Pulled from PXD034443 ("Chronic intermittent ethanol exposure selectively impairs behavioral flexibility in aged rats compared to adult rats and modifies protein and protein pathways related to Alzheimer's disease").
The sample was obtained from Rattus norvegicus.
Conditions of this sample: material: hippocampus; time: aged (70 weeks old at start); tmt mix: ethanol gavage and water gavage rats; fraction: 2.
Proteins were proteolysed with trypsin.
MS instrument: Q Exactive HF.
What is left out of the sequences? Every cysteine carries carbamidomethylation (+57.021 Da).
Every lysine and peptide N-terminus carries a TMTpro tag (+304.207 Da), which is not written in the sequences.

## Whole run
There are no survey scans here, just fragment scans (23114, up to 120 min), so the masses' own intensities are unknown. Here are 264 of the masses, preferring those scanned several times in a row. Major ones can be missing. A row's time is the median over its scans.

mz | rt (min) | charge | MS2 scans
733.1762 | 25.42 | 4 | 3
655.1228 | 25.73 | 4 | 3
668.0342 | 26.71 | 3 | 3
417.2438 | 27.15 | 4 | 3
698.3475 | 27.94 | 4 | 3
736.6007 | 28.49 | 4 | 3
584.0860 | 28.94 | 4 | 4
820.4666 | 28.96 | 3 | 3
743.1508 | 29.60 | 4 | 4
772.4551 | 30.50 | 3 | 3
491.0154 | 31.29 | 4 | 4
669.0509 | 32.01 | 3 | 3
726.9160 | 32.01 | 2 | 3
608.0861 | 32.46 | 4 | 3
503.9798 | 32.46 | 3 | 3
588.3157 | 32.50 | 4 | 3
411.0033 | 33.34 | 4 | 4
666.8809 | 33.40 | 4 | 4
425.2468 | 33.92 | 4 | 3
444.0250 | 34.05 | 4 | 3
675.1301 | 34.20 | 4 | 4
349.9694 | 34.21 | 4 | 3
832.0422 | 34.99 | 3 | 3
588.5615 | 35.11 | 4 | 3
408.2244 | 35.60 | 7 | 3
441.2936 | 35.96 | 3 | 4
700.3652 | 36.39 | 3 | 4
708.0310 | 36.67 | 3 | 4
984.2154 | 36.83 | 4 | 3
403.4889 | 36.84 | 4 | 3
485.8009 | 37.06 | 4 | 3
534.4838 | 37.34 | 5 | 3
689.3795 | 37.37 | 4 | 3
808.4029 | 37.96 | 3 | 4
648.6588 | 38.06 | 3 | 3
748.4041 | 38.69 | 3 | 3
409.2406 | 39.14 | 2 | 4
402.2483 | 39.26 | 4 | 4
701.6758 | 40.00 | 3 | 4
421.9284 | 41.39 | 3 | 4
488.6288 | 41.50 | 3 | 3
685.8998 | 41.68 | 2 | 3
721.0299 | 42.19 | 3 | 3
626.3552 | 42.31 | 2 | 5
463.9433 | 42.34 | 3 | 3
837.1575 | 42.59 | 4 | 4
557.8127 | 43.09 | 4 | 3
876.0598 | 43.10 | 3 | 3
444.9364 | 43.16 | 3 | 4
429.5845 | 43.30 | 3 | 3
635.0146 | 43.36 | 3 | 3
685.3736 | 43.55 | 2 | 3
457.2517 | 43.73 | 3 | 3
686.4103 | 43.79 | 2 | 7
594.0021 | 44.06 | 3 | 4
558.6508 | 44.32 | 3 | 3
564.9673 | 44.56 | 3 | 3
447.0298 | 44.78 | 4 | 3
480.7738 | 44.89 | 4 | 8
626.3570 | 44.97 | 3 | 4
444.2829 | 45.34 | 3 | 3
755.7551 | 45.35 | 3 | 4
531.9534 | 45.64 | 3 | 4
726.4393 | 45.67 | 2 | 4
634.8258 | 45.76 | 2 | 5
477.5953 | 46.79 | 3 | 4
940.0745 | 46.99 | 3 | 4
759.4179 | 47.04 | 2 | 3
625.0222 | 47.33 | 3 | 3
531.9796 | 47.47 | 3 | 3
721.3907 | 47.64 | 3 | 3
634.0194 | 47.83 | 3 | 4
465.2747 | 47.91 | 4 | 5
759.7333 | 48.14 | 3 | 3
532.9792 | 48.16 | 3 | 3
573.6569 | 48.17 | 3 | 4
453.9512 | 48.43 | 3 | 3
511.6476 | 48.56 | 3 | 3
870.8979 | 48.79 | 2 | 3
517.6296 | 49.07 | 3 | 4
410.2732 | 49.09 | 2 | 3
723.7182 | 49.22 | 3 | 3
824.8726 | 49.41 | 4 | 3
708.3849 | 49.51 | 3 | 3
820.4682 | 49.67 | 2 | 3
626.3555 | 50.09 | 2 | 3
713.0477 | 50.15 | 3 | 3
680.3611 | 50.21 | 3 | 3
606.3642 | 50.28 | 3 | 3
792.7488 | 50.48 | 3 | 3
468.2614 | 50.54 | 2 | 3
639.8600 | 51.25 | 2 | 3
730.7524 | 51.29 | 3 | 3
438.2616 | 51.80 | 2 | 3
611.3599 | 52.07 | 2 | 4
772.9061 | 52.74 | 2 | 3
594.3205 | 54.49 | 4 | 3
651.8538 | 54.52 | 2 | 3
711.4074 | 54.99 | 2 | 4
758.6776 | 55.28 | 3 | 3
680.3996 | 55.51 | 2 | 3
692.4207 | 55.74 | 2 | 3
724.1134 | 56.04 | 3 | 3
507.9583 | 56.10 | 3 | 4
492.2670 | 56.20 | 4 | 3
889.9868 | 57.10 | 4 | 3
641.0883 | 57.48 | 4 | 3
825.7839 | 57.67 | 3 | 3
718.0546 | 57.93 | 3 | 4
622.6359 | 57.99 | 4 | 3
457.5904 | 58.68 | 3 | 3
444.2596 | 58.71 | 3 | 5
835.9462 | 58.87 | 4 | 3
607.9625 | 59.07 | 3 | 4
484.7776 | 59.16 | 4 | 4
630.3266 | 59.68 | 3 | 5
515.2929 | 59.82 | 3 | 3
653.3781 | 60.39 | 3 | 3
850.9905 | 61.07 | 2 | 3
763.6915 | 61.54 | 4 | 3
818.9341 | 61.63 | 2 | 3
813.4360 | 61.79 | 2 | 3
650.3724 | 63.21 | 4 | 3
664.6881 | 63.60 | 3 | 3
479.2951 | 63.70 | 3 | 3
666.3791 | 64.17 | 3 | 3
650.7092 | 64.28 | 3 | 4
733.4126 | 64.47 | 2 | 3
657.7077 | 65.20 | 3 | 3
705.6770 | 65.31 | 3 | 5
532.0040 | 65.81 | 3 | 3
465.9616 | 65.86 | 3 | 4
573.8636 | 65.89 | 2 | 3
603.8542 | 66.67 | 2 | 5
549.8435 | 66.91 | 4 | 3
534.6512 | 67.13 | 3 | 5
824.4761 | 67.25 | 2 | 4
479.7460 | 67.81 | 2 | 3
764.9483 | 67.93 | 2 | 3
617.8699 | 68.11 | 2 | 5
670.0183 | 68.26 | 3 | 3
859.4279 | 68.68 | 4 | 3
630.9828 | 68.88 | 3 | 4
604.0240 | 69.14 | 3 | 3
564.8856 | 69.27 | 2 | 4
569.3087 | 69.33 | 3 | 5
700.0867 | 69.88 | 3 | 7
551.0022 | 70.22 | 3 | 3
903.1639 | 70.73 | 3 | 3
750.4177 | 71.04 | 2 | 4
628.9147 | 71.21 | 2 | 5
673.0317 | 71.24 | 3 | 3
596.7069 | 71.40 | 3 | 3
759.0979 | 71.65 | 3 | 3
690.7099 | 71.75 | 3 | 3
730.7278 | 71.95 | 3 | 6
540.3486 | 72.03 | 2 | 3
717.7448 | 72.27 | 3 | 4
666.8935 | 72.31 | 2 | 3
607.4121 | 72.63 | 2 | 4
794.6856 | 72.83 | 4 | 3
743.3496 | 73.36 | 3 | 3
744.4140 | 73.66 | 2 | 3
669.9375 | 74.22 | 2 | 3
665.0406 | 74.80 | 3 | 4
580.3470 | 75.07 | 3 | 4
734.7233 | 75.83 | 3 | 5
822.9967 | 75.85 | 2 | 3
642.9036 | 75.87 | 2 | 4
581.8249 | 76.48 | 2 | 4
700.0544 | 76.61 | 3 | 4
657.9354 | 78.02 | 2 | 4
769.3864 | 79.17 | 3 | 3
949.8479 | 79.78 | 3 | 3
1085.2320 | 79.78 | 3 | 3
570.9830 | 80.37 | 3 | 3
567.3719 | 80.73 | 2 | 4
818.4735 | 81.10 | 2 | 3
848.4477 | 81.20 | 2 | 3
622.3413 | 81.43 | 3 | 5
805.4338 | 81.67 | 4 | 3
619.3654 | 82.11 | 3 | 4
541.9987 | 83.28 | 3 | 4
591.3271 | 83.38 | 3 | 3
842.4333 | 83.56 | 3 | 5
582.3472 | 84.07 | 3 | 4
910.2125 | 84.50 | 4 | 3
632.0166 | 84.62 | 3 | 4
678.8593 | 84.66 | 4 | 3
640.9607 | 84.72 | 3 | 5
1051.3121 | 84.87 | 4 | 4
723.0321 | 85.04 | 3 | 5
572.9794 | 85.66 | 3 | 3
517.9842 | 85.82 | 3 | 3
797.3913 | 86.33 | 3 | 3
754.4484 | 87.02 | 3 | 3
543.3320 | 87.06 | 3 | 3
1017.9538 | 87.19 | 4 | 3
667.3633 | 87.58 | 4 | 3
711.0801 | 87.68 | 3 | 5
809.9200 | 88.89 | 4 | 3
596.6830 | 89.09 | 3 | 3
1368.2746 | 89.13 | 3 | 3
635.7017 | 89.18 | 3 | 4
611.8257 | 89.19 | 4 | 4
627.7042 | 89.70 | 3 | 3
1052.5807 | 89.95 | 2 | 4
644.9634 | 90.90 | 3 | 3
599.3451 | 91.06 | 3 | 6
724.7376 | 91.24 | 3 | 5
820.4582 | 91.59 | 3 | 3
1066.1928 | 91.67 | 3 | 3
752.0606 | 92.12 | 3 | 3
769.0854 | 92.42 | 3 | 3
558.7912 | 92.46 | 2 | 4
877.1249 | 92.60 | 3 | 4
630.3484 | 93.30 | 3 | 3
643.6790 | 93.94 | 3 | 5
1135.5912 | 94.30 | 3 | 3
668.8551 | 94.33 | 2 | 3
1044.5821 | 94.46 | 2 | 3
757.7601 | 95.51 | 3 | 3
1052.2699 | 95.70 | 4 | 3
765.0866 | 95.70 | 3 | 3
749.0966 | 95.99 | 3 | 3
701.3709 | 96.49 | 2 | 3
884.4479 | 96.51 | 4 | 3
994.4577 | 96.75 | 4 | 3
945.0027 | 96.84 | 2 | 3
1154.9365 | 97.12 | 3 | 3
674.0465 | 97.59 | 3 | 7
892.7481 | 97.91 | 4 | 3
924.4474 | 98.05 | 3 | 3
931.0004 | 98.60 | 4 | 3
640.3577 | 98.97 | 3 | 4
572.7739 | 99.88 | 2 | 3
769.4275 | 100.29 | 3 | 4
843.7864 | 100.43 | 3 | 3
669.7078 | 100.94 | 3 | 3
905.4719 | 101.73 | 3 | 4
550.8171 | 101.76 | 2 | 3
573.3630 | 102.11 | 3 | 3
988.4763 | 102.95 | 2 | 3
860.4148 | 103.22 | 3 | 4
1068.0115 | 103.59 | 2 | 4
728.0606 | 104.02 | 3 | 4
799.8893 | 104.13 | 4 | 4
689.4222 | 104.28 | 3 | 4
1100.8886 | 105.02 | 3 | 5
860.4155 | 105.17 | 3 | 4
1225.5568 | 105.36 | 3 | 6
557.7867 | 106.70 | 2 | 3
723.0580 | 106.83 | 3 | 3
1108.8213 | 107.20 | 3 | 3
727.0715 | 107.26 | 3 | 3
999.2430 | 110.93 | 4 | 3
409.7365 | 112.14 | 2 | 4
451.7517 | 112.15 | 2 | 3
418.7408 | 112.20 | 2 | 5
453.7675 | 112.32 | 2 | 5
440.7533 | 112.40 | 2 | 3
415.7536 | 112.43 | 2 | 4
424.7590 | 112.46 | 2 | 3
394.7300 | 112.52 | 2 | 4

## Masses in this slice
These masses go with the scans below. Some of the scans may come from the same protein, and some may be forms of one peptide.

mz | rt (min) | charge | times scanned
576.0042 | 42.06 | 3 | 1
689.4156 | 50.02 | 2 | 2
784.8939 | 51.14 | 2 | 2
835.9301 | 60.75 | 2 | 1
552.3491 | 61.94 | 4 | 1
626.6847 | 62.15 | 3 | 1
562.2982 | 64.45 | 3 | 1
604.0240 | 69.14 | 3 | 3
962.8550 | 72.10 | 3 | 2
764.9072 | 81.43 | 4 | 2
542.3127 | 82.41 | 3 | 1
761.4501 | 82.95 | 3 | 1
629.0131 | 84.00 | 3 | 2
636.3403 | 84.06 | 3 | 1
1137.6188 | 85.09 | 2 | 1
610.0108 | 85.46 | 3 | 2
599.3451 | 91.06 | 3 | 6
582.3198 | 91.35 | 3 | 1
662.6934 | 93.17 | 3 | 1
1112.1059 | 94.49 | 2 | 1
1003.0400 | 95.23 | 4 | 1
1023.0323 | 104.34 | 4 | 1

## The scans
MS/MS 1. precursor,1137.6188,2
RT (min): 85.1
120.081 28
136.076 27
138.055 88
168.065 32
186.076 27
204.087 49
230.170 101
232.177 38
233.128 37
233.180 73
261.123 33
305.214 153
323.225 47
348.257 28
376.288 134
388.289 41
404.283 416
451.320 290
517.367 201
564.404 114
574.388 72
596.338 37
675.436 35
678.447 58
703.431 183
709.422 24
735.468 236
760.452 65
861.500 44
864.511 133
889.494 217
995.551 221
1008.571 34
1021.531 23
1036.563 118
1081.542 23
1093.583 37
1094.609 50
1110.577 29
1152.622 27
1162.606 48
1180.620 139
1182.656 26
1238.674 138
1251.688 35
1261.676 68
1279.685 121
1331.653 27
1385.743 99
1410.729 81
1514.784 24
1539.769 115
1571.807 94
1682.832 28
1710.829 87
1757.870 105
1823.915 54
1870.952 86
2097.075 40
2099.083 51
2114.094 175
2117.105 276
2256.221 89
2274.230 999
Interpretation: VLGEGEFGSVMEGNLK [99%]
Protein: Tyrosine-protein kinase Mer (Mertk, P57097)
Assignments: 120.081 = Imm-F; 305.214 = intact tag; 376.288 = a1; 404.283 = b1; 451.320 = y1; 517.367 = b2; 564.404 = y2; 574.388 = b3; 675.436 = a4; 678.447 = y3; 703.431 = b4; 735.468 = y4; 760.452 = b5; 861.500 = a6; 864.511 = y5; 889.494 = b6; 995.551 = y6; 1008.571 = a7; 1036.563 = b7; 1093.583 = b8; 1152.622 = a9; 1162.606 = b9-H2O; 1180.620 = b9; 1238.674 = y9; 1251.688 = a10; 1261.676 = b10-H2O; 1279.685 = b10; 1385.743 = y10; 1410.729 = b11; 1514.784 = y11; 1539.769 = b12; 1571.807 = y12; 1682.832 = y13-H2O; 1710.829 = b14; 1757.870 = y14; 1823.915 = b15; 1870.952 = y15; 2274.230 = prec

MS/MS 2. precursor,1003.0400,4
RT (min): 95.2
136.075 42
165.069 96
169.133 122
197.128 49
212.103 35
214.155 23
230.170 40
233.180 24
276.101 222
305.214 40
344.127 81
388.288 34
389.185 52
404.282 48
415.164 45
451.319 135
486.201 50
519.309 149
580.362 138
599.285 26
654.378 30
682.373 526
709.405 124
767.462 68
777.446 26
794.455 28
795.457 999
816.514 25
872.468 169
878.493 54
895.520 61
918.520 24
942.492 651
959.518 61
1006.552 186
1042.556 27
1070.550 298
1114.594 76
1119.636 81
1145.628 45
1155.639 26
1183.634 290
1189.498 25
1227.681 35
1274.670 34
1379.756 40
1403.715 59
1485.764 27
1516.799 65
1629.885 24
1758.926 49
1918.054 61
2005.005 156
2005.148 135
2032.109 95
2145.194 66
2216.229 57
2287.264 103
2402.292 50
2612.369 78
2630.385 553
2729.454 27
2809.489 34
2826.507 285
Interpretation: VDYIM(ox)QLPVPMDAALNKEELLEYEEK [99%]
Protein: Ubiquitin carboxyl-terminal hydrolase (Usp5, A6ILL7)
Assignments: 136.075 = Imm-Y; 169.133 = internal-PV-CO; 197.128 = internal-PV; 276.101 = internal-M(ox)Q; 305.214 = intact tag; 344.127 = internal-PMD; 389.185 = internal-IM(ox)Q; 404.282 = b1; 415.164 = internal-PMDA; 451.319 = y1; 486.201 = internal-PMDAA; 519.309 = b2; 580.362 = y2; 599.285 = internal-PMDAAL; 654.378 = a3; 682.373 = b3; 709.405 = y3; 767.462 = a4; 777.446 = b4-H2O; 795.457 = b4; 872.468 = y4; 878.493 = b5-CH4SO; 942.492 = b5; 1006.552 = b6-CH4SO; 1042.556 = a6; 1070.550 = b6; 1114.594 = y6; 1119.636 = b7-CH4SO; 1155.639 = a7; 1183.634 = b7; 1227.681 = y7; 1379.756 = b9; 1485.764 = y9; 1918.054 = y10; 2032.109 = y11; 2145.194 = y12; 2216.229 = y13; 2287.264 = y14; 2402.292 = y15; 2612.369 = y17-H2O; 2630.385 = y17; 2729.454 = y18; 2809.489 = y19-NH3; 2826.507 = y19

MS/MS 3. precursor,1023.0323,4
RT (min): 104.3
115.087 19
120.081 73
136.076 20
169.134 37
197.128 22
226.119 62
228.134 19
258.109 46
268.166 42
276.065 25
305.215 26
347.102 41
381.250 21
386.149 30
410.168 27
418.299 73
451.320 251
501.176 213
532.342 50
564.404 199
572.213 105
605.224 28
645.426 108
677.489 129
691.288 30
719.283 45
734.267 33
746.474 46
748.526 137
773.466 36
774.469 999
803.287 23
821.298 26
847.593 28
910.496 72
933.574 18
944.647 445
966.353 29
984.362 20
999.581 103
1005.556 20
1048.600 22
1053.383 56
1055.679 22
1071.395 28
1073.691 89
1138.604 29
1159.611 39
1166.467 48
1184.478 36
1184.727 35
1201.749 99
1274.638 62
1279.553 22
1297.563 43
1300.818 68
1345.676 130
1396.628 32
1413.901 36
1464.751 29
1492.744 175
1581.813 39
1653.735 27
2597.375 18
Interpretation: INLEPQCDAFPSMSSDESYSLLVQEPVALLK [99%]
Protein: Beta-hexosaminidase subunit beta (Hexb, Q6AXR4)
Assignments: 120.081 = Imm-F; 136.076 = Imm-Y; 169.134 = internal-PV-CO; 197.128 = internal-PV; 226.119 = internal-PQ; 228.134 = internal-NL; 258.109 = internal-QE; 268.166 = internal-PVA; 276.065 = internal-CD; 305.215 = intact tag; 347.102 = internal-CDA; 381.250 = internal-PVAL; 386.149 = internal-PQC; 418.299 = b1; 451.320 = y1; 501.176 = internal-PQCD; 532.342 = b2; 564.404 = y2; 572.213 = internal-PQCDA; 605.224 = internal-PSMSSD; 645.426 = b3; 677.489 = y3; 719.283 = internal-PQCDAF; 746.474 = a4; 748.526 = y4; 774.469 = b4; 847.593 = y5; 944.647 = y6; 999.581 = b6; 1055.679 = y7-H2O; 1073.691 = y7; 1159.611 = b7; 1184.727 = y8-NH3; 1201.749 = y8; 1274.638 = b8; 1300.818 = y9; 1345.676 = b9; 1413.901 = y10; 1464.751 = a10; 1492.744 = b10; 2597.375 = y21

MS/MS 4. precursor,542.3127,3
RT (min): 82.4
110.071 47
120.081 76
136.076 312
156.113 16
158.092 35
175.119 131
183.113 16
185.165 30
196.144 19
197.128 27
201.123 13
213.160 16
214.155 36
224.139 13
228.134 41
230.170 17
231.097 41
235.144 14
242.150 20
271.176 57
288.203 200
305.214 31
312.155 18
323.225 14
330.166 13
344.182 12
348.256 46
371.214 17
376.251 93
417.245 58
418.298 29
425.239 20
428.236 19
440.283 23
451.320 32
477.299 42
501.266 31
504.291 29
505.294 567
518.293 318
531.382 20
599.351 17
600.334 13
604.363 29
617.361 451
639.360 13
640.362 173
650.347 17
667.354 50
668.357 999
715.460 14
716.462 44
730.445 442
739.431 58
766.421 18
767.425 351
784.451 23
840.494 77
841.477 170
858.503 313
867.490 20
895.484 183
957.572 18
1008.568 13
Interpretation: AEYVQLVTELR [99%]
Protein: E3 ubiquitin-protein ligase HACE1 (Hace1, D3ZBM7)
Assignments: 136.076 = Imm-Y; 158.092 = y1-NH3; 175.119 = y1; 183.113 = internal-VT-H2O; 185.165 = internal-LV-CO; 201.123 = internal-VT; 213.160 = internal-LV; 214.155 = internal-QL-CO; 228.134 = internal-VQ; 231.097 = internal-TE; 242.150 = internal-QL; 271.176 = y2-NH3; 288.203 = y2; 305.214 = intact tag; 312.155 = internal-VTE-H2O; 330.166 = internal-VTE; 344.182 = internal-TEL; 348.256 = a1; 376.251 = b1; 417.245 = y3; 477.299 = a2; 501.266 = y4-NH3; 505.294 = b2; 518.293 = y4; 599.351 = y5-H2O; 600.334 = y5-NH3; 617.361 = y5; 640.362 = a3; 650.347 = b3-H2O; 668.357 = b3; 730.445 = y6; 739.431 = a4; 767.425 = b4; 840.494 = y7-H2O; 841.477 = y7-NH3; 858.503 = y7; 867.490 = a5; 895.484 = b5; 957.572 = y8; 1008.568 = b6

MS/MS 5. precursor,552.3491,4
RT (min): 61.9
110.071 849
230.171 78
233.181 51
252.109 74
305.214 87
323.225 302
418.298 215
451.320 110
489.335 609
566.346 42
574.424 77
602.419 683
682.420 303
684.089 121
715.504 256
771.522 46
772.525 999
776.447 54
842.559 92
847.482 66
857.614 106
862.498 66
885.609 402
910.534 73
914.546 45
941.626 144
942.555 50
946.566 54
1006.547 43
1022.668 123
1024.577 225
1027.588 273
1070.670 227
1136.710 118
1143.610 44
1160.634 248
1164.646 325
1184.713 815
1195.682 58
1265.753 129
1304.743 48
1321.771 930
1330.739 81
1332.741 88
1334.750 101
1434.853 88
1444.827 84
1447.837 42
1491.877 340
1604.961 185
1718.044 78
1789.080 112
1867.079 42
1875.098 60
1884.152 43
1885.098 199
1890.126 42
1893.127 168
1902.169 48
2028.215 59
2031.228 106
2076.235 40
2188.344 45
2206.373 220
Interpretation: IALLGDAAVGKTSLLR [55%]
Protein: a variant or close relative of Ras-related protein Rab-1B (Rab1b, P10536), if the peptide is right
Assignments: 305.214 = intact tag; 418.298 = b1; 489.335 = b2; 574.424 = a3; 602.419 = b3; 715.504 = b4; 772.525 = b5; 1434.853 = y11; 1491.877 = y12; 1604.961 = y13; 1718.044 = y14; 1789.080 = y15; 1902.169 = b14-NH3; 2206.373 = prec

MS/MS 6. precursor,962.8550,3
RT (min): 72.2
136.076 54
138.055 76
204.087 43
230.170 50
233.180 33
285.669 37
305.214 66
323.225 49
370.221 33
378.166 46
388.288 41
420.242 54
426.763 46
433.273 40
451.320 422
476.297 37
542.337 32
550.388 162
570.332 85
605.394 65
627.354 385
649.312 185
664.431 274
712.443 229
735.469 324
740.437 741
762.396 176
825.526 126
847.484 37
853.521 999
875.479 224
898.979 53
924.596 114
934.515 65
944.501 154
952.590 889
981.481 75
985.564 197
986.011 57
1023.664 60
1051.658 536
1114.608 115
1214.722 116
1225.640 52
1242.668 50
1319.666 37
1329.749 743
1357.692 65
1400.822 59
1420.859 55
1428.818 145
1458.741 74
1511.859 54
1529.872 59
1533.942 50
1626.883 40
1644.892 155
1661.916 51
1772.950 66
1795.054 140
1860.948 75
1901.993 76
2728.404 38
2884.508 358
Interpretation: GAHGIIVVYDVTDQESYANVK [99%]
Protein: Ras-related protein Rab-1B (Rab1b, P10536)
Assignments: 136.076 = Imm-Y; 285.669 = b3++; 305.214 = intact tag; 378.166 = internal-VYD; 433.273 = b2; 451.320 = y1; 542.337 = a3; 550.388 = y2; 570.332 = b3; 627.354 = b4; 664.431 = y3; 712.443 = a5; 735.469 = y4; 740.437 = b5; 825.526 = a6; 853.521 = b6; 924.596 = a7; 952.590 = b7; 985.564 = y6; 986.011 = b16-H2O++; 1023.664 = a8; 1051.658 = b8; 1114.608 = y7; 1214.722 = b9; 1225.640 = y8-NH3; 1242.668 = y8; 1329.749 = b10; 1357.692 = y9; 1400.822 = a11; 1428.818 = b11; 1458.741 = y10; 1511.859 = b12-H2O; 1529.872 = b12; 1626.883 = b13-H2O; 1644.892 = b13; 1772.950 = b14; 1901.993 = b15

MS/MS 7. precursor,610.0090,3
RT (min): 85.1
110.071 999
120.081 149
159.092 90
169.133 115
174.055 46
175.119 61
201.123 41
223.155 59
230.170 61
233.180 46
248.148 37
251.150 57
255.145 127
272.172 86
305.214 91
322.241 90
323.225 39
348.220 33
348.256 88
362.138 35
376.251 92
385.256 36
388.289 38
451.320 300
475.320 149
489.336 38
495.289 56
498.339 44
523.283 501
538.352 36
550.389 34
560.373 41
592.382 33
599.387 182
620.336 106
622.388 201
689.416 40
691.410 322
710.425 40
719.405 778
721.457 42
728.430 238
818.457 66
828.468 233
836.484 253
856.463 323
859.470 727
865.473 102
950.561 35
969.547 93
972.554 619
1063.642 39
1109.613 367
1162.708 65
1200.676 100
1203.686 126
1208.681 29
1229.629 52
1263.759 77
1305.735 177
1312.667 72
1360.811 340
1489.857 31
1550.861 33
Interpretation: W(diox)PVHLMETLLPR [90%]
Protein: Glycogen phosphorylase, muscle form (Pygm, P09812)
Assignments: 110.071 = Imm-H; 159.092 = Imm-W; 175.119 = y1; 223.155 = internal-HL-CO; 251.150 = internal-HL; 255.145 = y2-NH3; 272.172 = y2; 305.214 = intact tag; 362.138 = internal-MET; 385.256 = y3; 495.289 = a1; 498.339 = y4; 523.283 = b1; 599.387 = y5; 620.336 = b2; 691.410 = a3; 710.425 = y6-H2O; 719.405 = b3; 728.430 = y6; 828.468 = a4; 856.463 = b4; 859.470 = y7; 969.547 = b5; 972.554 = y8; 1109.613 = y9; 1208.681 = y10; 1229.629 = b7; 1305.735 = y11; 1312.667 = b8-H2O

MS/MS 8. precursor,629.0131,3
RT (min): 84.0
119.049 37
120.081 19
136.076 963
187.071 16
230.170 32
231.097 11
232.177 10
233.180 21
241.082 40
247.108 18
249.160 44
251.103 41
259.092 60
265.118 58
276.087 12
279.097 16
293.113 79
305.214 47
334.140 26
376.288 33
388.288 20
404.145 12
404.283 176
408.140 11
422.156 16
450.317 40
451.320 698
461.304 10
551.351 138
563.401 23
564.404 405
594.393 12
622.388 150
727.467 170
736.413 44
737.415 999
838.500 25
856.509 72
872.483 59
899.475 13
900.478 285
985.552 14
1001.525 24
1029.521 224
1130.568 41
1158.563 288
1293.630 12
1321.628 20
Interpretation: VFADYEEYIK [99%]
Protein: Glycogen phosphorylase, muscle form (Pygm, P09812)
Assignments: 120.081 = Imm-F; 136.076 = Imm-Y; 187.071 = internal-AD; 231.097 = internal-EE-CO; 241.082 = internal-EE-H2O; 251.103 = internal-DY-CO; 259.092 = internal-EE; 265.118 = internal-YE-CO; 279.097 = internal-DY; 293.113 = internal-YE; 305.214 = intact tag; 334.140 = internal-FAD; 376.288 = a1; 404.145 = internal-YEE-H2O; 404.283 = b1; 408.140 = internal-DYE; 422.156 = internal-YEE; 451.320 = y1; 551.351 = b2; 564.404 = y2; 594.393 = a3; 622.388 = b3; 727.467 = y3; 737.415 = b4; 838.500 = y4-H2O; 856.509 = y4; 872.483 = a5; 900.478 = b5; 985.552 = y5; 1001.525 = a6; 1029.521 = b6; 1130.568 = a7; 1158.563 = b7; 1293.630 = a8; 1321.628 = b8

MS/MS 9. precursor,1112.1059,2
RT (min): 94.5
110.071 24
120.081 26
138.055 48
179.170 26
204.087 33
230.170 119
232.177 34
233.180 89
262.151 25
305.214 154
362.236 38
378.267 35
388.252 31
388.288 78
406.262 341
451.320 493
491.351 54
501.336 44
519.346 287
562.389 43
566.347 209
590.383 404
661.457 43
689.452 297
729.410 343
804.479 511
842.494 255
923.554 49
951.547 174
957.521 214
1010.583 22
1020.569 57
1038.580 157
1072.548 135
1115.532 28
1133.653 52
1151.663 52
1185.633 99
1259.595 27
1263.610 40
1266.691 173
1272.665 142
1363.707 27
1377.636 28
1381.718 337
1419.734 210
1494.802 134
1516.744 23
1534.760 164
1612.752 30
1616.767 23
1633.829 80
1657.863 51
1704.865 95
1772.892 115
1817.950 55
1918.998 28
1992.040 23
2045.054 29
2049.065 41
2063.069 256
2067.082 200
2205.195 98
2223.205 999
Interpretation: TIAVDFSLDDIYDK [99%]
Protein: Very-long-chain 3-oxoacyl-CoA reductase (Hsd17b12, Q6P7R8)
Assignments: 120.081 = Imm-F; 305.214 = intact tag; 378.267 = a1; 406.262 = b1; 451.320 = y1; 491.351 = a2; 501.336 = b2-H2O; 519.346 = b2; 562.389 = a3; 566.347 = y2; 590.383 = b3; 661.457 = a4; 689.452 = b4; 729.410 = y3; 804.479 = b5; 842.494 = y4; 923.554 = a6; 951.547 = b6; 957.521 = y5; 1010.583 = a7; 1020.569 = b7-H2O; 1038.580 = b7; 1072.548 = y6; 1133.653 = b8-H2O; 1151.663 = b8; 1185.633 = y7; 1266.691 = b9; 1272.665 = y8; 1363.707 = b10-H2O; 1381.718 = b10; 1419.734 = y9; 1494.802 = b11; 1516.744 = y10-H2O; 1534.760 = y10; 1633.829 = y11; 1657.863 = b12; 1704.865 = y12; 1772.892 = b13; 1817.950 = y13; 2223.205 = prec

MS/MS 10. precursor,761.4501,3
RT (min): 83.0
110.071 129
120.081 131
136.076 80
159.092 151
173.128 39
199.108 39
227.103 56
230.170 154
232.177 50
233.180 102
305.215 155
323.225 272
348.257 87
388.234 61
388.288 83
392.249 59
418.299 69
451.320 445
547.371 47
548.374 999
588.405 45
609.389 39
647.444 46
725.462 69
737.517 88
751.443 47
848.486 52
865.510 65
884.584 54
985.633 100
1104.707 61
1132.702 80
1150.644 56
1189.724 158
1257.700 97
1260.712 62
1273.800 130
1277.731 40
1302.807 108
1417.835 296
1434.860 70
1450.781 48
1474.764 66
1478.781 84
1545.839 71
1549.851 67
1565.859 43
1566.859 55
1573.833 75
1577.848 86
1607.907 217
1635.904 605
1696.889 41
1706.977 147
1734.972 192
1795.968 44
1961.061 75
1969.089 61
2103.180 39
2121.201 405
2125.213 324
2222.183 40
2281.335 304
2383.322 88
Interpretation: KFTFGLDW(diox)VPK [90%]
Protein: Ubiquitin carboxyl-terminal hydrolase (Usp5, A6ILL7)
Assignments: 120.081 = Imm-F; 159.092 = Imm-W; 305.215 = intact tag; 451.320 = y1; 548.374 = y2; 647.444 = y3; 737.517 = b1; 848.486 = y4-NH3; 865.510 = y4; 884.584 = b2; 985.633 = b3; 1104.707 = a4; 1132.702 = b4; 1150.644 = y7; 1189.724 = b5; 1302.807 = b6; 1417.835 = b7; 1545.839 = y10; 1607.907 = a8; 1635.904 = b8; 1706.977 = a9; 1734.972 = b9

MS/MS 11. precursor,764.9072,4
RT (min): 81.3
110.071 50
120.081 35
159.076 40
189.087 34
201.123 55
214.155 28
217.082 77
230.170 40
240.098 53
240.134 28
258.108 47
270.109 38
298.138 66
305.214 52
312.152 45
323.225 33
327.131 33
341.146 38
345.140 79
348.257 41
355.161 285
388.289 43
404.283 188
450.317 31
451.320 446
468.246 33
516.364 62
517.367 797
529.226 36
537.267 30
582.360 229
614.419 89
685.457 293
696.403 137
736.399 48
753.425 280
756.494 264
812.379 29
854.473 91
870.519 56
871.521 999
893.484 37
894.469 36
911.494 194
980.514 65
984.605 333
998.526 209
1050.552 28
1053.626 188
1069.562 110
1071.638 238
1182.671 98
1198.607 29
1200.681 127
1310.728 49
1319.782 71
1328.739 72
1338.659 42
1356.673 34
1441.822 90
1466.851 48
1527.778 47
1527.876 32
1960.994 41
Interpretation: VIPAADLSEQISTAGTEASGTGNMK [99%]
Protein: Glycogen phosphorylase, muscle form (Pygm, P09812)
Assignments: 159.076 = internal-GT; 189.087 = internal-ST; 201.123 = internal-LS; 217.082 = internal-SE; 240.098 = internal-EQ-H2O; 240.134 = internal-PAA; 258.108 = internal-EQ; 305.214 = intact tag; 327.131 = internal-SEQ-H2O; 345.140 = internal-SEQ; 355.161 = internal-PAAD; 404.283 = b1; 451.320 = y1; 468.246 = internal-PAADL; 517.367 = b2; 582.360 = y2; 614.419 = b3; 685.457 = b4; 696.403 = y3; 736.399 = y4-NH3; 753.425 = y4; 756.494 = b5; 854.473 = y5; 871.521 = b6; 893.484 = y6-H2O; 894.469 = y6-NH3; 911.494 = y6; 980.514 = y7-H2O; 984.605 = b7; 998.526 = y7; 1053.626 = b8-H2O; 1069.562 = y8; 1071.638 = b8; 1182.671 = b9-H2O; 1198.607 = y9; 1200.681 = b9; 1310.728 = b10-H2O; 1328.739 = b10; 1338.659 = y11-H2O; 1356.673 = y11; 1441.822 = b11

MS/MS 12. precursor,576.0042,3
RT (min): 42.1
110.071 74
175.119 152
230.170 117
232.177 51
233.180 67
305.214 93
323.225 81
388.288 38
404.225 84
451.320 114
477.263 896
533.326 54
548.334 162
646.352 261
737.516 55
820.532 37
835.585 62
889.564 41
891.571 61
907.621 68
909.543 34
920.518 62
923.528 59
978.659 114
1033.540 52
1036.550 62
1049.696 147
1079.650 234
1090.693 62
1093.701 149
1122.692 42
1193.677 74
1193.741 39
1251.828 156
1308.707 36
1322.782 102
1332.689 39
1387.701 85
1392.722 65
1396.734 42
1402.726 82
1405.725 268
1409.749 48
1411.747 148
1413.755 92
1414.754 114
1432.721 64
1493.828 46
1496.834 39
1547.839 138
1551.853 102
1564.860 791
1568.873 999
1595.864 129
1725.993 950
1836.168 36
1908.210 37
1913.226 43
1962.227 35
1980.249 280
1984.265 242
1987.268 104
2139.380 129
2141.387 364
Interpretation: LDKDLETQR [90%]
Protein: Serine/threonine-protein kinase TAO1 (Taok1, O88664)
Assignments: 175.119 = y1; 305.214 = intact tag; 404.225 = y3; 533.326 = b2; 646.352 = y5; 1193.677 = y7; 1193.741 = b5; 1308.707 = y8; 1322.782 = b6; 1725.993 = prec

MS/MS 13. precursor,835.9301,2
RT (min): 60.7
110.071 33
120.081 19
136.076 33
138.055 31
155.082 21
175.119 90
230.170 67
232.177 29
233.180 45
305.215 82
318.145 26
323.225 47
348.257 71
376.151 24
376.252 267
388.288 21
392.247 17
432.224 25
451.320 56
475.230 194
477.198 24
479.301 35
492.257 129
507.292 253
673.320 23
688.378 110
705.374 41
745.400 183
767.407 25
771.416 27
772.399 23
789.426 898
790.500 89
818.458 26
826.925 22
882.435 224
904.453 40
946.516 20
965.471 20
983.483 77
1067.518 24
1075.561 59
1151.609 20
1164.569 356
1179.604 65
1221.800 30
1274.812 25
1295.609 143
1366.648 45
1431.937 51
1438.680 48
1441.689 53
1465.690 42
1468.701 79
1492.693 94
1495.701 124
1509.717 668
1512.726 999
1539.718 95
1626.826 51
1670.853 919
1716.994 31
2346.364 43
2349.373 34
Interpretation: AMPYDTPVPGYR [99%]
Protein: Glycogen phosphorylase, muscle form (Pygm, P09812)
Assignments: 136.076 = Imm-Y; 155.082 = internal-PG; 175.119 = y1; 305.215 = intact tag; 318.145 = internal-PGY; 348.257 = a1; 376.151 = internal-PYD; 376.252 = b1; 475.230 = y4-NH3; 477.198 = internal-PYDT; 479.301 = a2; 492.257 = y4; 507.292 = b2; 673.320 = internal-PYDTPV; 688.378 = y6; 767.407 = b4; 771.416 = y7-H2O; 772.399 = y7-NH3; 789.426 = y7; 826.925 = prec-H2O++; 882.435 = b5; 904.453 = y8; 965.471 = b6-H2O; 983.483 = b6; 1067.518 = y9; 1151.609 = a8; 1164.569 = y10; 1179.604 = b8; 1295.609 = y11; 1670.853 = prec

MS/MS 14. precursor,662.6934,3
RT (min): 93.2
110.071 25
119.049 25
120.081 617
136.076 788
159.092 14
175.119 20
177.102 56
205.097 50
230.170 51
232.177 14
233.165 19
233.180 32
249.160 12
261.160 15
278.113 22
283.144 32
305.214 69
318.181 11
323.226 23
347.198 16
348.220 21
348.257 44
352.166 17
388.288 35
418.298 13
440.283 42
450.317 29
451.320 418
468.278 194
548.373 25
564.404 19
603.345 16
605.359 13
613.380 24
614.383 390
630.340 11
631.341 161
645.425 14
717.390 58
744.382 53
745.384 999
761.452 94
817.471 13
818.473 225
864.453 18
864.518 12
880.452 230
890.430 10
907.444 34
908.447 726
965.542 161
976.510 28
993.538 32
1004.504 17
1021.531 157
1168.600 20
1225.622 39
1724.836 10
Interpretation: YYNYIFGFYK [99%]
Protein: Beta-hexosaminidase subunit beta (Hexb, Q6AXR4)
Assignments: 120.081 = Imm-F; 136.076 = Imm-Y; 177.102 = internal-FG-CO; 205.097 = internal-FG; 233.165 = internal-IF-CO; 261.160 = internal-IF; 278.113 = internal-YN; 305.214 = intact tag; 318.181 = internal-IFG; 352.166 = internal-FGF; 440.283 = a1; 451.320 = y1; 468.278 = b1; 603.345 = a2; 614.383 = y2; 631.341 = b2; 717.390 = a3; 745.384 = b3; 761.452 = y3; 818.473 = y4; 880.452 = a4; 890.430 = b4-H2O; 908.447 = b4; 965.542 = y5; 993.538 = prec++; 1004.504 = b5-NH3; 1021.531 = b5; 1168.600 = b6; 1225.622 = b7

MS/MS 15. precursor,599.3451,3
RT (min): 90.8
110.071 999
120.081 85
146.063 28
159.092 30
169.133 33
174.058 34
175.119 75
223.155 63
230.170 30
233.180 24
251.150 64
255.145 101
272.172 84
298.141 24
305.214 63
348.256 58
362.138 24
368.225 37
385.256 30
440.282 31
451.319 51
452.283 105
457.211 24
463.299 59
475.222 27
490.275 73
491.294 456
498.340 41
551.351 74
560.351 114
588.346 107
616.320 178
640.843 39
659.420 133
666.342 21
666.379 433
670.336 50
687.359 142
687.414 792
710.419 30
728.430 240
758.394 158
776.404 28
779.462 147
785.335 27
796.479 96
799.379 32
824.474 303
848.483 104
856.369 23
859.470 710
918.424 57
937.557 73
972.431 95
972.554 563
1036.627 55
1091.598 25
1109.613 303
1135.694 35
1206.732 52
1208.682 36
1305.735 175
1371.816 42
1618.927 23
Against scan 7, this peptide measures about 31.99 Da lighter. Shared peaks include scan 7's y3, y4, y6, y7, y8, y9, y10 and y11. Moved by the same mass: that scan's b1 to 491.294, b2 to 588.346, b3 to 687.414, b4 to 824.474, b5 to 937.557.
Interpretation: WPVHLMETLLPR [99%]
Protein: Glycogen phosphorylase, muscle form (Pygm, P09812)
Assignments: 110.071 = Imm-H; 159.092 = Imm-W; 175.119 = y1; 223.155 = internal-HL-CO; 251.150 = internal-HL; 255.145 = y2-NH3; 272.172 = y2; 305.214 = intact tag; 362.138 = internal-MET; 368.225 = y3-NH3; 385.256 = y3; 463.299 = a1; 475.222 = internal-LMET; 491.294 = b1; 498.340 = y4; 560.351 = a2; 588.346 = b2; 640.843 = b8-H2O++; 659.420 = a3; 687.414 = b3; 710.419 = y6-H2O; 728.430 = y6; 796.479 = a4; 824.474 = b4; 859.470 = y7; 937.557 = b5; 972.554 = y8; 1091.598 = y9-H2O; 1109.613 = y9; 1208.682 = y10; 1305.735 = y11

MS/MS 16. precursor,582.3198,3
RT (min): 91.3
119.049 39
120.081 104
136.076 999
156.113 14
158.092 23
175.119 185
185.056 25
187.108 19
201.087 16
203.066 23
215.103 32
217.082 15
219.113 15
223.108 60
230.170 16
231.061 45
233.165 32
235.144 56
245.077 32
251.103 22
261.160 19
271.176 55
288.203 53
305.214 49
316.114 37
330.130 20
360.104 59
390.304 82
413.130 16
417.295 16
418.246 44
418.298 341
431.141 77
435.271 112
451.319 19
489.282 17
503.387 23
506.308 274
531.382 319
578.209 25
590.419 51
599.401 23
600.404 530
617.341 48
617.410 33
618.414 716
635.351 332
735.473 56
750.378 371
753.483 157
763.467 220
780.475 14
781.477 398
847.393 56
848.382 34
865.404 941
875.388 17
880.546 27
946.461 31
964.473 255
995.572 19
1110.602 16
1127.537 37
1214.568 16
Interpretation: LLSYVDDEAFIR [99%]
Protein: a variant or close relative of Glycogen phosphorylase, muscle form (Pygm, P09812)
Assignments: 120.081 = Imm-F; 136.076 = Imm-Y; 158.092 = y1-NH3; 175.119 = y1; 187.108 = internal-VD-CO; 201.087 = internal-EA; 203.066 = internal-DD-CO; 215.103 = internal-VD; 217.082 = internal-DE-CO; 219.113 = internal-AF; 223.108 = internal-SY-CO; 231.061 = internal-DD; 233.165 = internal-FI-CO; 245.077 = internal-DE; 251.103 = internal-SY; 261.160 = internal-FI; 271.176 = y2-NH3; 288.203 = y2; 305.214 = intact tag; 316.114 = internal-DEA; 330.130 = internal-VDD; 360.104 = internal-DDE; 390.304 = a1; 418.246 = y3-NH3; 418.298 = b1; 431.141 = internal-DDEA; 435.271 = y3; 489.282 = y4-NH3; 503.387 = a2; 506.308 = y4; 531.382 = b2; 590.419 = a3; 600.404 = b3-H2O; 617.341 = y5-H2O; 618.414 = b3; 635.351 = y5; 750.378 = y6; 753.483 = a4; 763.467 = b4-H2O; 781.477 = b4; 847.393 = y7-H2O; 848.382 = y7-NH3; 865.404 = y7; 880.546 = b5; 946.461 = y8-H2O; 964.473 = y8; 995.572 = b6; 1110.602 = b7; 1127.537 = y9; 1214.568 = y10

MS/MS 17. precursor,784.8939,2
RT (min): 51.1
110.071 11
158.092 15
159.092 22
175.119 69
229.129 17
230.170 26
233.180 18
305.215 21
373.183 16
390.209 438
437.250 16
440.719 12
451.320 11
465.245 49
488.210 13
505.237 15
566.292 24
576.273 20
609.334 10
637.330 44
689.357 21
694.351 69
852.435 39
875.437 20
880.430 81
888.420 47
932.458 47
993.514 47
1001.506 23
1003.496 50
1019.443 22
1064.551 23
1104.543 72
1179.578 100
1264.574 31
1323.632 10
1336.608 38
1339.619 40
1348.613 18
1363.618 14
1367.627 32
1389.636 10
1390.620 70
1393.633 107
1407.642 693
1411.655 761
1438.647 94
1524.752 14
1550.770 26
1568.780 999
Interpretation: CTAGWLADGSAR [99%]
Protein: Hyaluronan and proteoglycan link protein 4 (Hapln4, A0ABK0LGA2)
Assignments: 158.092 = y1-NH3; 159.092 = Imm-W; 175.119 = y1; 229.129 = y2-NH3; 305.215 = intact tag; 373.183 = y4-NH3; 390.209 = y4; 437.250 = a1; 465.245 = b1; 488.210 = y5-NH3; 505.237 = y5; 566.292 = b2; 576.273 = y6; 609.334 = a3; 637.330 = b3; 689.357 = y7; 694.351 = b4; 852.435 = a5; 875.437 = y8; 880.430 = b5; 932.458 = y9; 993.514 = b6; 1003.496 = y10; 1064.551 = b7; 1104.543 = y11; 1179.578 = b8; 1323.632 = b10; 1568.780 = prec

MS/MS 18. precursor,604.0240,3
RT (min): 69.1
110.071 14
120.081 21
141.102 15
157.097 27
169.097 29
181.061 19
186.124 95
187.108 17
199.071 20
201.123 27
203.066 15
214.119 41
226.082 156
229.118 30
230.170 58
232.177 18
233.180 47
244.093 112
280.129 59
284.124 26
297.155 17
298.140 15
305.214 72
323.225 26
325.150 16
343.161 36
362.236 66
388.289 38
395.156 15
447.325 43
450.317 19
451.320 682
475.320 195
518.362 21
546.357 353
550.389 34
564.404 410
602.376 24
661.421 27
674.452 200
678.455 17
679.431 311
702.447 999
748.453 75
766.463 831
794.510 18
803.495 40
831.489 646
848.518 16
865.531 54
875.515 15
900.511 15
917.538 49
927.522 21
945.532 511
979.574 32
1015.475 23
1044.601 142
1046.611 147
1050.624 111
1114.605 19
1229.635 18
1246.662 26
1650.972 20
Interpretation: GLAGVENVSDLK [99%]
Protein: Glycogen phosphorylase, muscle form (Pygm, P09812)
Assignments: 157.097 = internal-GV; 169.097 = internal-VS-H2O; 186.124 = internal-NV-CO; 187.108 = internal-VS; 201.123 = internal-VE-CO; 203.066 = internal-SD; 214.119 = internal-NV; 226.082 = internal-EN-H2O; 229.118 = internal-VE; 244.093 = internal-EN; 305.214 = intact tag; 325.150 = internal-VEN-H2O; 343.161 = internal-VEN; 362.236 = b1; 447.325 = a2; 451.320 = y1; 475.320 = b2; 518.362 = a3; 546.357 = b3; 564.404 = y2; 661.421 = y3-H2O; 674.452 = a5; 679.431 = y3; 702.447 = b5; 748.453 = y4-H2O; 766.463 = y4; 803.495 = a6; 831.489 = b6; 865.531 = y5; 917.538 = a7; 927.522 = b7-H2O; 945.532 = b7; 979.574 = y6; 1044.601 = b8; 1114.605 = b9-NH3; 1229.635 = b10-NH3; 1246.662 = b10

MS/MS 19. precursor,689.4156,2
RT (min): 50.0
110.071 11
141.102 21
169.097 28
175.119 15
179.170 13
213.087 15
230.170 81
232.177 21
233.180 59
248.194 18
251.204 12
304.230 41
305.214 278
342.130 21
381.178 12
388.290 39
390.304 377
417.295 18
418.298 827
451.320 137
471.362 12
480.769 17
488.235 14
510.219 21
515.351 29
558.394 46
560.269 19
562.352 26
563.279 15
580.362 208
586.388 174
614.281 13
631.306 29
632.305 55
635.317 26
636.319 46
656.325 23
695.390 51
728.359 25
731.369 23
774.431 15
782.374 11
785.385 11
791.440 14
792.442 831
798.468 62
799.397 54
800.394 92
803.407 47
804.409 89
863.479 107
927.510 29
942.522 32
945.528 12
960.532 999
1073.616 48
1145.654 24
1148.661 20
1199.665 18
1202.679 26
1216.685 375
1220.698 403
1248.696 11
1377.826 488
Interpretation: LPAPDEK [99%]
Protein: Glycogen phosphorylase, muscle form (Pygm, P09812)
Assignments: 141.102 = internal-PA-CO; 169.097 = internal-PA; 213.087 = internal-PD; 305.214 = intact tag; 342.130 = internal-PDE; 381.178 = internal-PAPD; 390.304 = a1; 418.298 = b1; 451.320 = y1; 480.769 = y6++; 510.219 = internal-PAPDE; 515.351 = b2; 558.394 = a3; 562.352 = y2-H2O; 580.362 = y2; 586.388 = b3; 695.390 = y3; 774.431 = y4-H2O; 792.442 = y4; 798.468 = b5; 863.479 = y5; 927.510 = b6; 942.522 = y6-H2O; 960.532 = y6; 1377.826 = prec

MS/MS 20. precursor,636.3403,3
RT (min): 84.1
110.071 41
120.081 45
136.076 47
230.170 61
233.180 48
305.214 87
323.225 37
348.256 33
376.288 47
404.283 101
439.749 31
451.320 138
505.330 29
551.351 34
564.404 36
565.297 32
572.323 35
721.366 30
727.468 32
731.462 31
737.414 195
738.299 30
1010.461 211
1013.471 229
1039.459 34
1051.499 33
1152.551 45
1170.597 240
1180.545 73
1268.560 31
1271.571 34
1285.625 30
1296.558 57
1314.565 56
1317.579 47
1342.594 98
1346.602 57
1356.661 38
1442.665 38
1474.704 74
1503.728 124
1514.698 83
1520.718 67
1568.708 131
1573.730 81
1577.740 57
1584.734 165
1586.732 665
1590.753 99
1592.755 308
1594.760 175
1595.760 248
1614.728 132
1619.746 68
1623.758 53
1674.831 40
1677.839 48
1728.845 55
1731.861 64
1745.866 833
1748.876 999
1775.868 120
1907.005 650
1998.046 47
Compared with scan 8, the neutral mass is about 21.98 Da heavier. Shared peaks include that scan's b1, b2, b4, y1, y2 and y3. Moved by the same mass: that scan's b7 to 1180.545.
Interpretation: VFADYEEYIK with a sodium ion in place of a proton (+21.982 Da) (unlocalised) [90%]
Protein: Glycogen phosphorylase, muscle form (Pygm, P09812)
Assignments: 120.081 = Imm-F; 136.076 = Imm-Y; 305.214 = intact tag; 376.288 = a1; 404.283 = b1; 439.749 = y4++; 451.320 = y1; 551.351 = b2; 564.404 = y2; 727.468 = y3; 737.414 = b4; 1152.551 = a7; 1170.597 = y6; 1180.545 = b7; 1285.625 = y7; 1356.661 = y8; 1503.728 = y9; 1907.005 = prec

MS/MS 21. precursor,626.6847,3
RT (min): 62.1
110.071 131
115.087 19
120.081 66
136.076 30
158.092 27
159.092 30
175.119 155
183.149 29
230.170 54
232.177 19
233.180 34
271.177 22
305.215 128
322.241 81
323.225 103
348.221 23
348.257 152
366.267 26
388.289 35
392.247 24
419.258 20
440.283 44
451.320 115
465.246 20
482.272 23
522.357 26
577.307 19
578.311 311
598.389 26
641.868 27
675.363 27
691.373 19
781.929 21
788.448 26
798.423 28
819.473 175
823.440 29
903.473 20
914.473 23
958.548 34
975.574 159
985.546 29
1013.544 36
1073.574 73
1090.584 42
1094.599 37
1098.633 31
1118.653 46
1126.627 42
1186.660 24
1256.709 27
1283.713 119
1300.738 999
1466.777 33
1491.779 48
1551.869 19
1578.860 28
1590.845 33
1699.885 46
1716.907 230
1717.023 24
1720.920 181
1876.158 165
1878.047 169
Interpretation: SADPLDRPTFSVLR [99%]
Protein: Tyrosine-protein kinase Mer (Mertk, P57097)
Assignments: 120.081 = Imm-F; 158.092 = y1-NH3; 175.119 = y1; 271.177 = y2-NH3; 305.215 = intact tag; 392.247 = b1; 482.272 = internal-PLDR; 578.311 = b3; 641.868 = y11-H2O++; 675.363 = b4; 788.448 = b5; 819.473 = y7; 903.473 = b6; 958.548 = y8-NH3; 975.574 = y8; 1073.574 = y9-NH3; 1186.660 = y10-NH3; 1283.713 = y11-NH3; 1300.738 = y11; 1491.779 = b11; 1590.845 = b12; 1878.047 = prec

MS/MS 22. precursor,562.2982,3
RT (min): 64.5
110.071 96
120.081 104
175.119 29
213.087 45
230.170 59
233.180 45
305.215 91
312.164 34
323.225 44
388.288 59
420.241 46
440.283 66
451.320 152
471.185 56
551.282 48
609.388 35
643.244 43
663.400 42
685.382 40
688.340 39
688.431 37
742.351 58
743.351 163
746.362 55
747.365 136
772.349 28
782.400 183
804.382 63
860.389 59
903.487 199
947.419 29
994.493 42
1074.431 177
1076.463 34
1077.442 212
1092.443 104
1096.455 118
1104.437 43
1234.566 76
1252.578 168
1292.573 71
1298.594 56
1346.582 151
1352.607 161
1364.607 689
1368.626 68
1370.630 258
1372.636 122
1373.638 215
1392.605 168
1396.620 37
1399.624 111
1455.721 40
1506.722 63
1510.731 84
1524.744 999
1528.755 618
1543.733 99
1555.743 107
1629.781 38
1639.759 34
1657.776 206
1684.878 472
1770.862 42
Interpretation: no reliable match

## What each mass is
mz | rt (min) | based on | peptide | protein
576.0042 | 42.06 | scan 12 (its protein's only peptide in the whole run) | LDKDLETQR | Taok1 (rests on one peptide)
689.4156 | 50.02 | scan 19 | LPAPDEK | Pygm
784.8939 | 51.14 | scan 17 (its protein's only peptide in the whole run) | CTAGWLADGSAR | Hapln4 (rests on one peptide)
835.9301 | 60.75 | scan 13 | AMPYDTPVPGYR | Pygm
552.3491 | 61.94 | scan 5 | IALLGDAAVGKTSLLR (uncertain) | a variant or close relative of Rab1b, if the peptide is right
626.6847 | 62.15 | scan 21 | SADPLDRPTFSVLR | Mertk
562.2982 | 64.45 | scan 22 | unknown | -
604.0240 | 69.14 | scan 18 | GLAGVENVSDLK | Pygm
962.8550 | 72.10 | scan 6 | GAHGIIVVYDVTDQESYANVK | Rab1b
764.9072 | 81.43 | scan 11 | VIPAADLSEQISTAGTEASGTGNMK | Pygm
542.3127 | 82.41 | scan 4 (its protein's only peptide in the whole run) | AEYVQLVTELR | Hace1 (rests on one peptide)
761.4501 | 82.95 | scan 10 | KFTFGLDW(diox)VPK | Usp5
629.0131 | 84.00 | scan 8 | VFADYEEYIK | Pygm
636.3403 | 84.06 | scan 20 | VFADYEEYIK, carrying a sodium ion in place of a proton (+21.982 Da) at an undetermined site | Pygm
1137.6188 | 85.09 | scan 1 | VLGEGEFGSVMEGNLK | Mertk
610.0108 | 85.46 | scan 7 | W(diox)PVHLMETLLPR | Pygm
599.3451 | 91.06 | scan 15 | WPVHLMETLLPR | Pygm
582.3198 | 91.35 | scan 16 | LLSYVDDEAFIR | a variant or close relative of Pygm
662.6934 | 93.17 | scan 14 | YYNYIFGFYK | Hexb
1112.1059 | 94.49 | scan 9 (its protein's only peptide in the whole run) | TIAVDFSLDDIYDK | Hsd17b12 (rests on one peptide)
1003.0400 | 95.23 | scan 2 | VDYIM(ox)QLPVPMDAALNKEELLEYEEK | Usp5
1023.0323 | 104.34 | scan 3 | INLEPQCDAFPSMSSDESYSLLVQEPVALLK | Hexb

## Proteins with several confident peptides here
- Scans 1 and 21: 2 peptides of Tyrosine-protein kinase Mer (Mertk, P57097). These scans cover residues 587-602 and 833-846 of its 994 residues.
- Scans 2 and 10: 2 peptides of Ubiquitin carboxyl-terminal hydrolase (Usp5, A6ILL7). These scans cover residues 483-508 and 575-585 of its 858 residues.
- Scans 3 and 14: 2 peptides of Beta-hexosaminidase subunit beta (Hexb, Q6AXR4). These scans cover residues 79-88 and 109-139 of its 537 residues.
- Scans 7, 8, 11, 13, 15, 16, 18, 19 and 20: 7 peptides of Glycogen phosphorylase, muscle form (Pygm, P09812) or of its close relatives.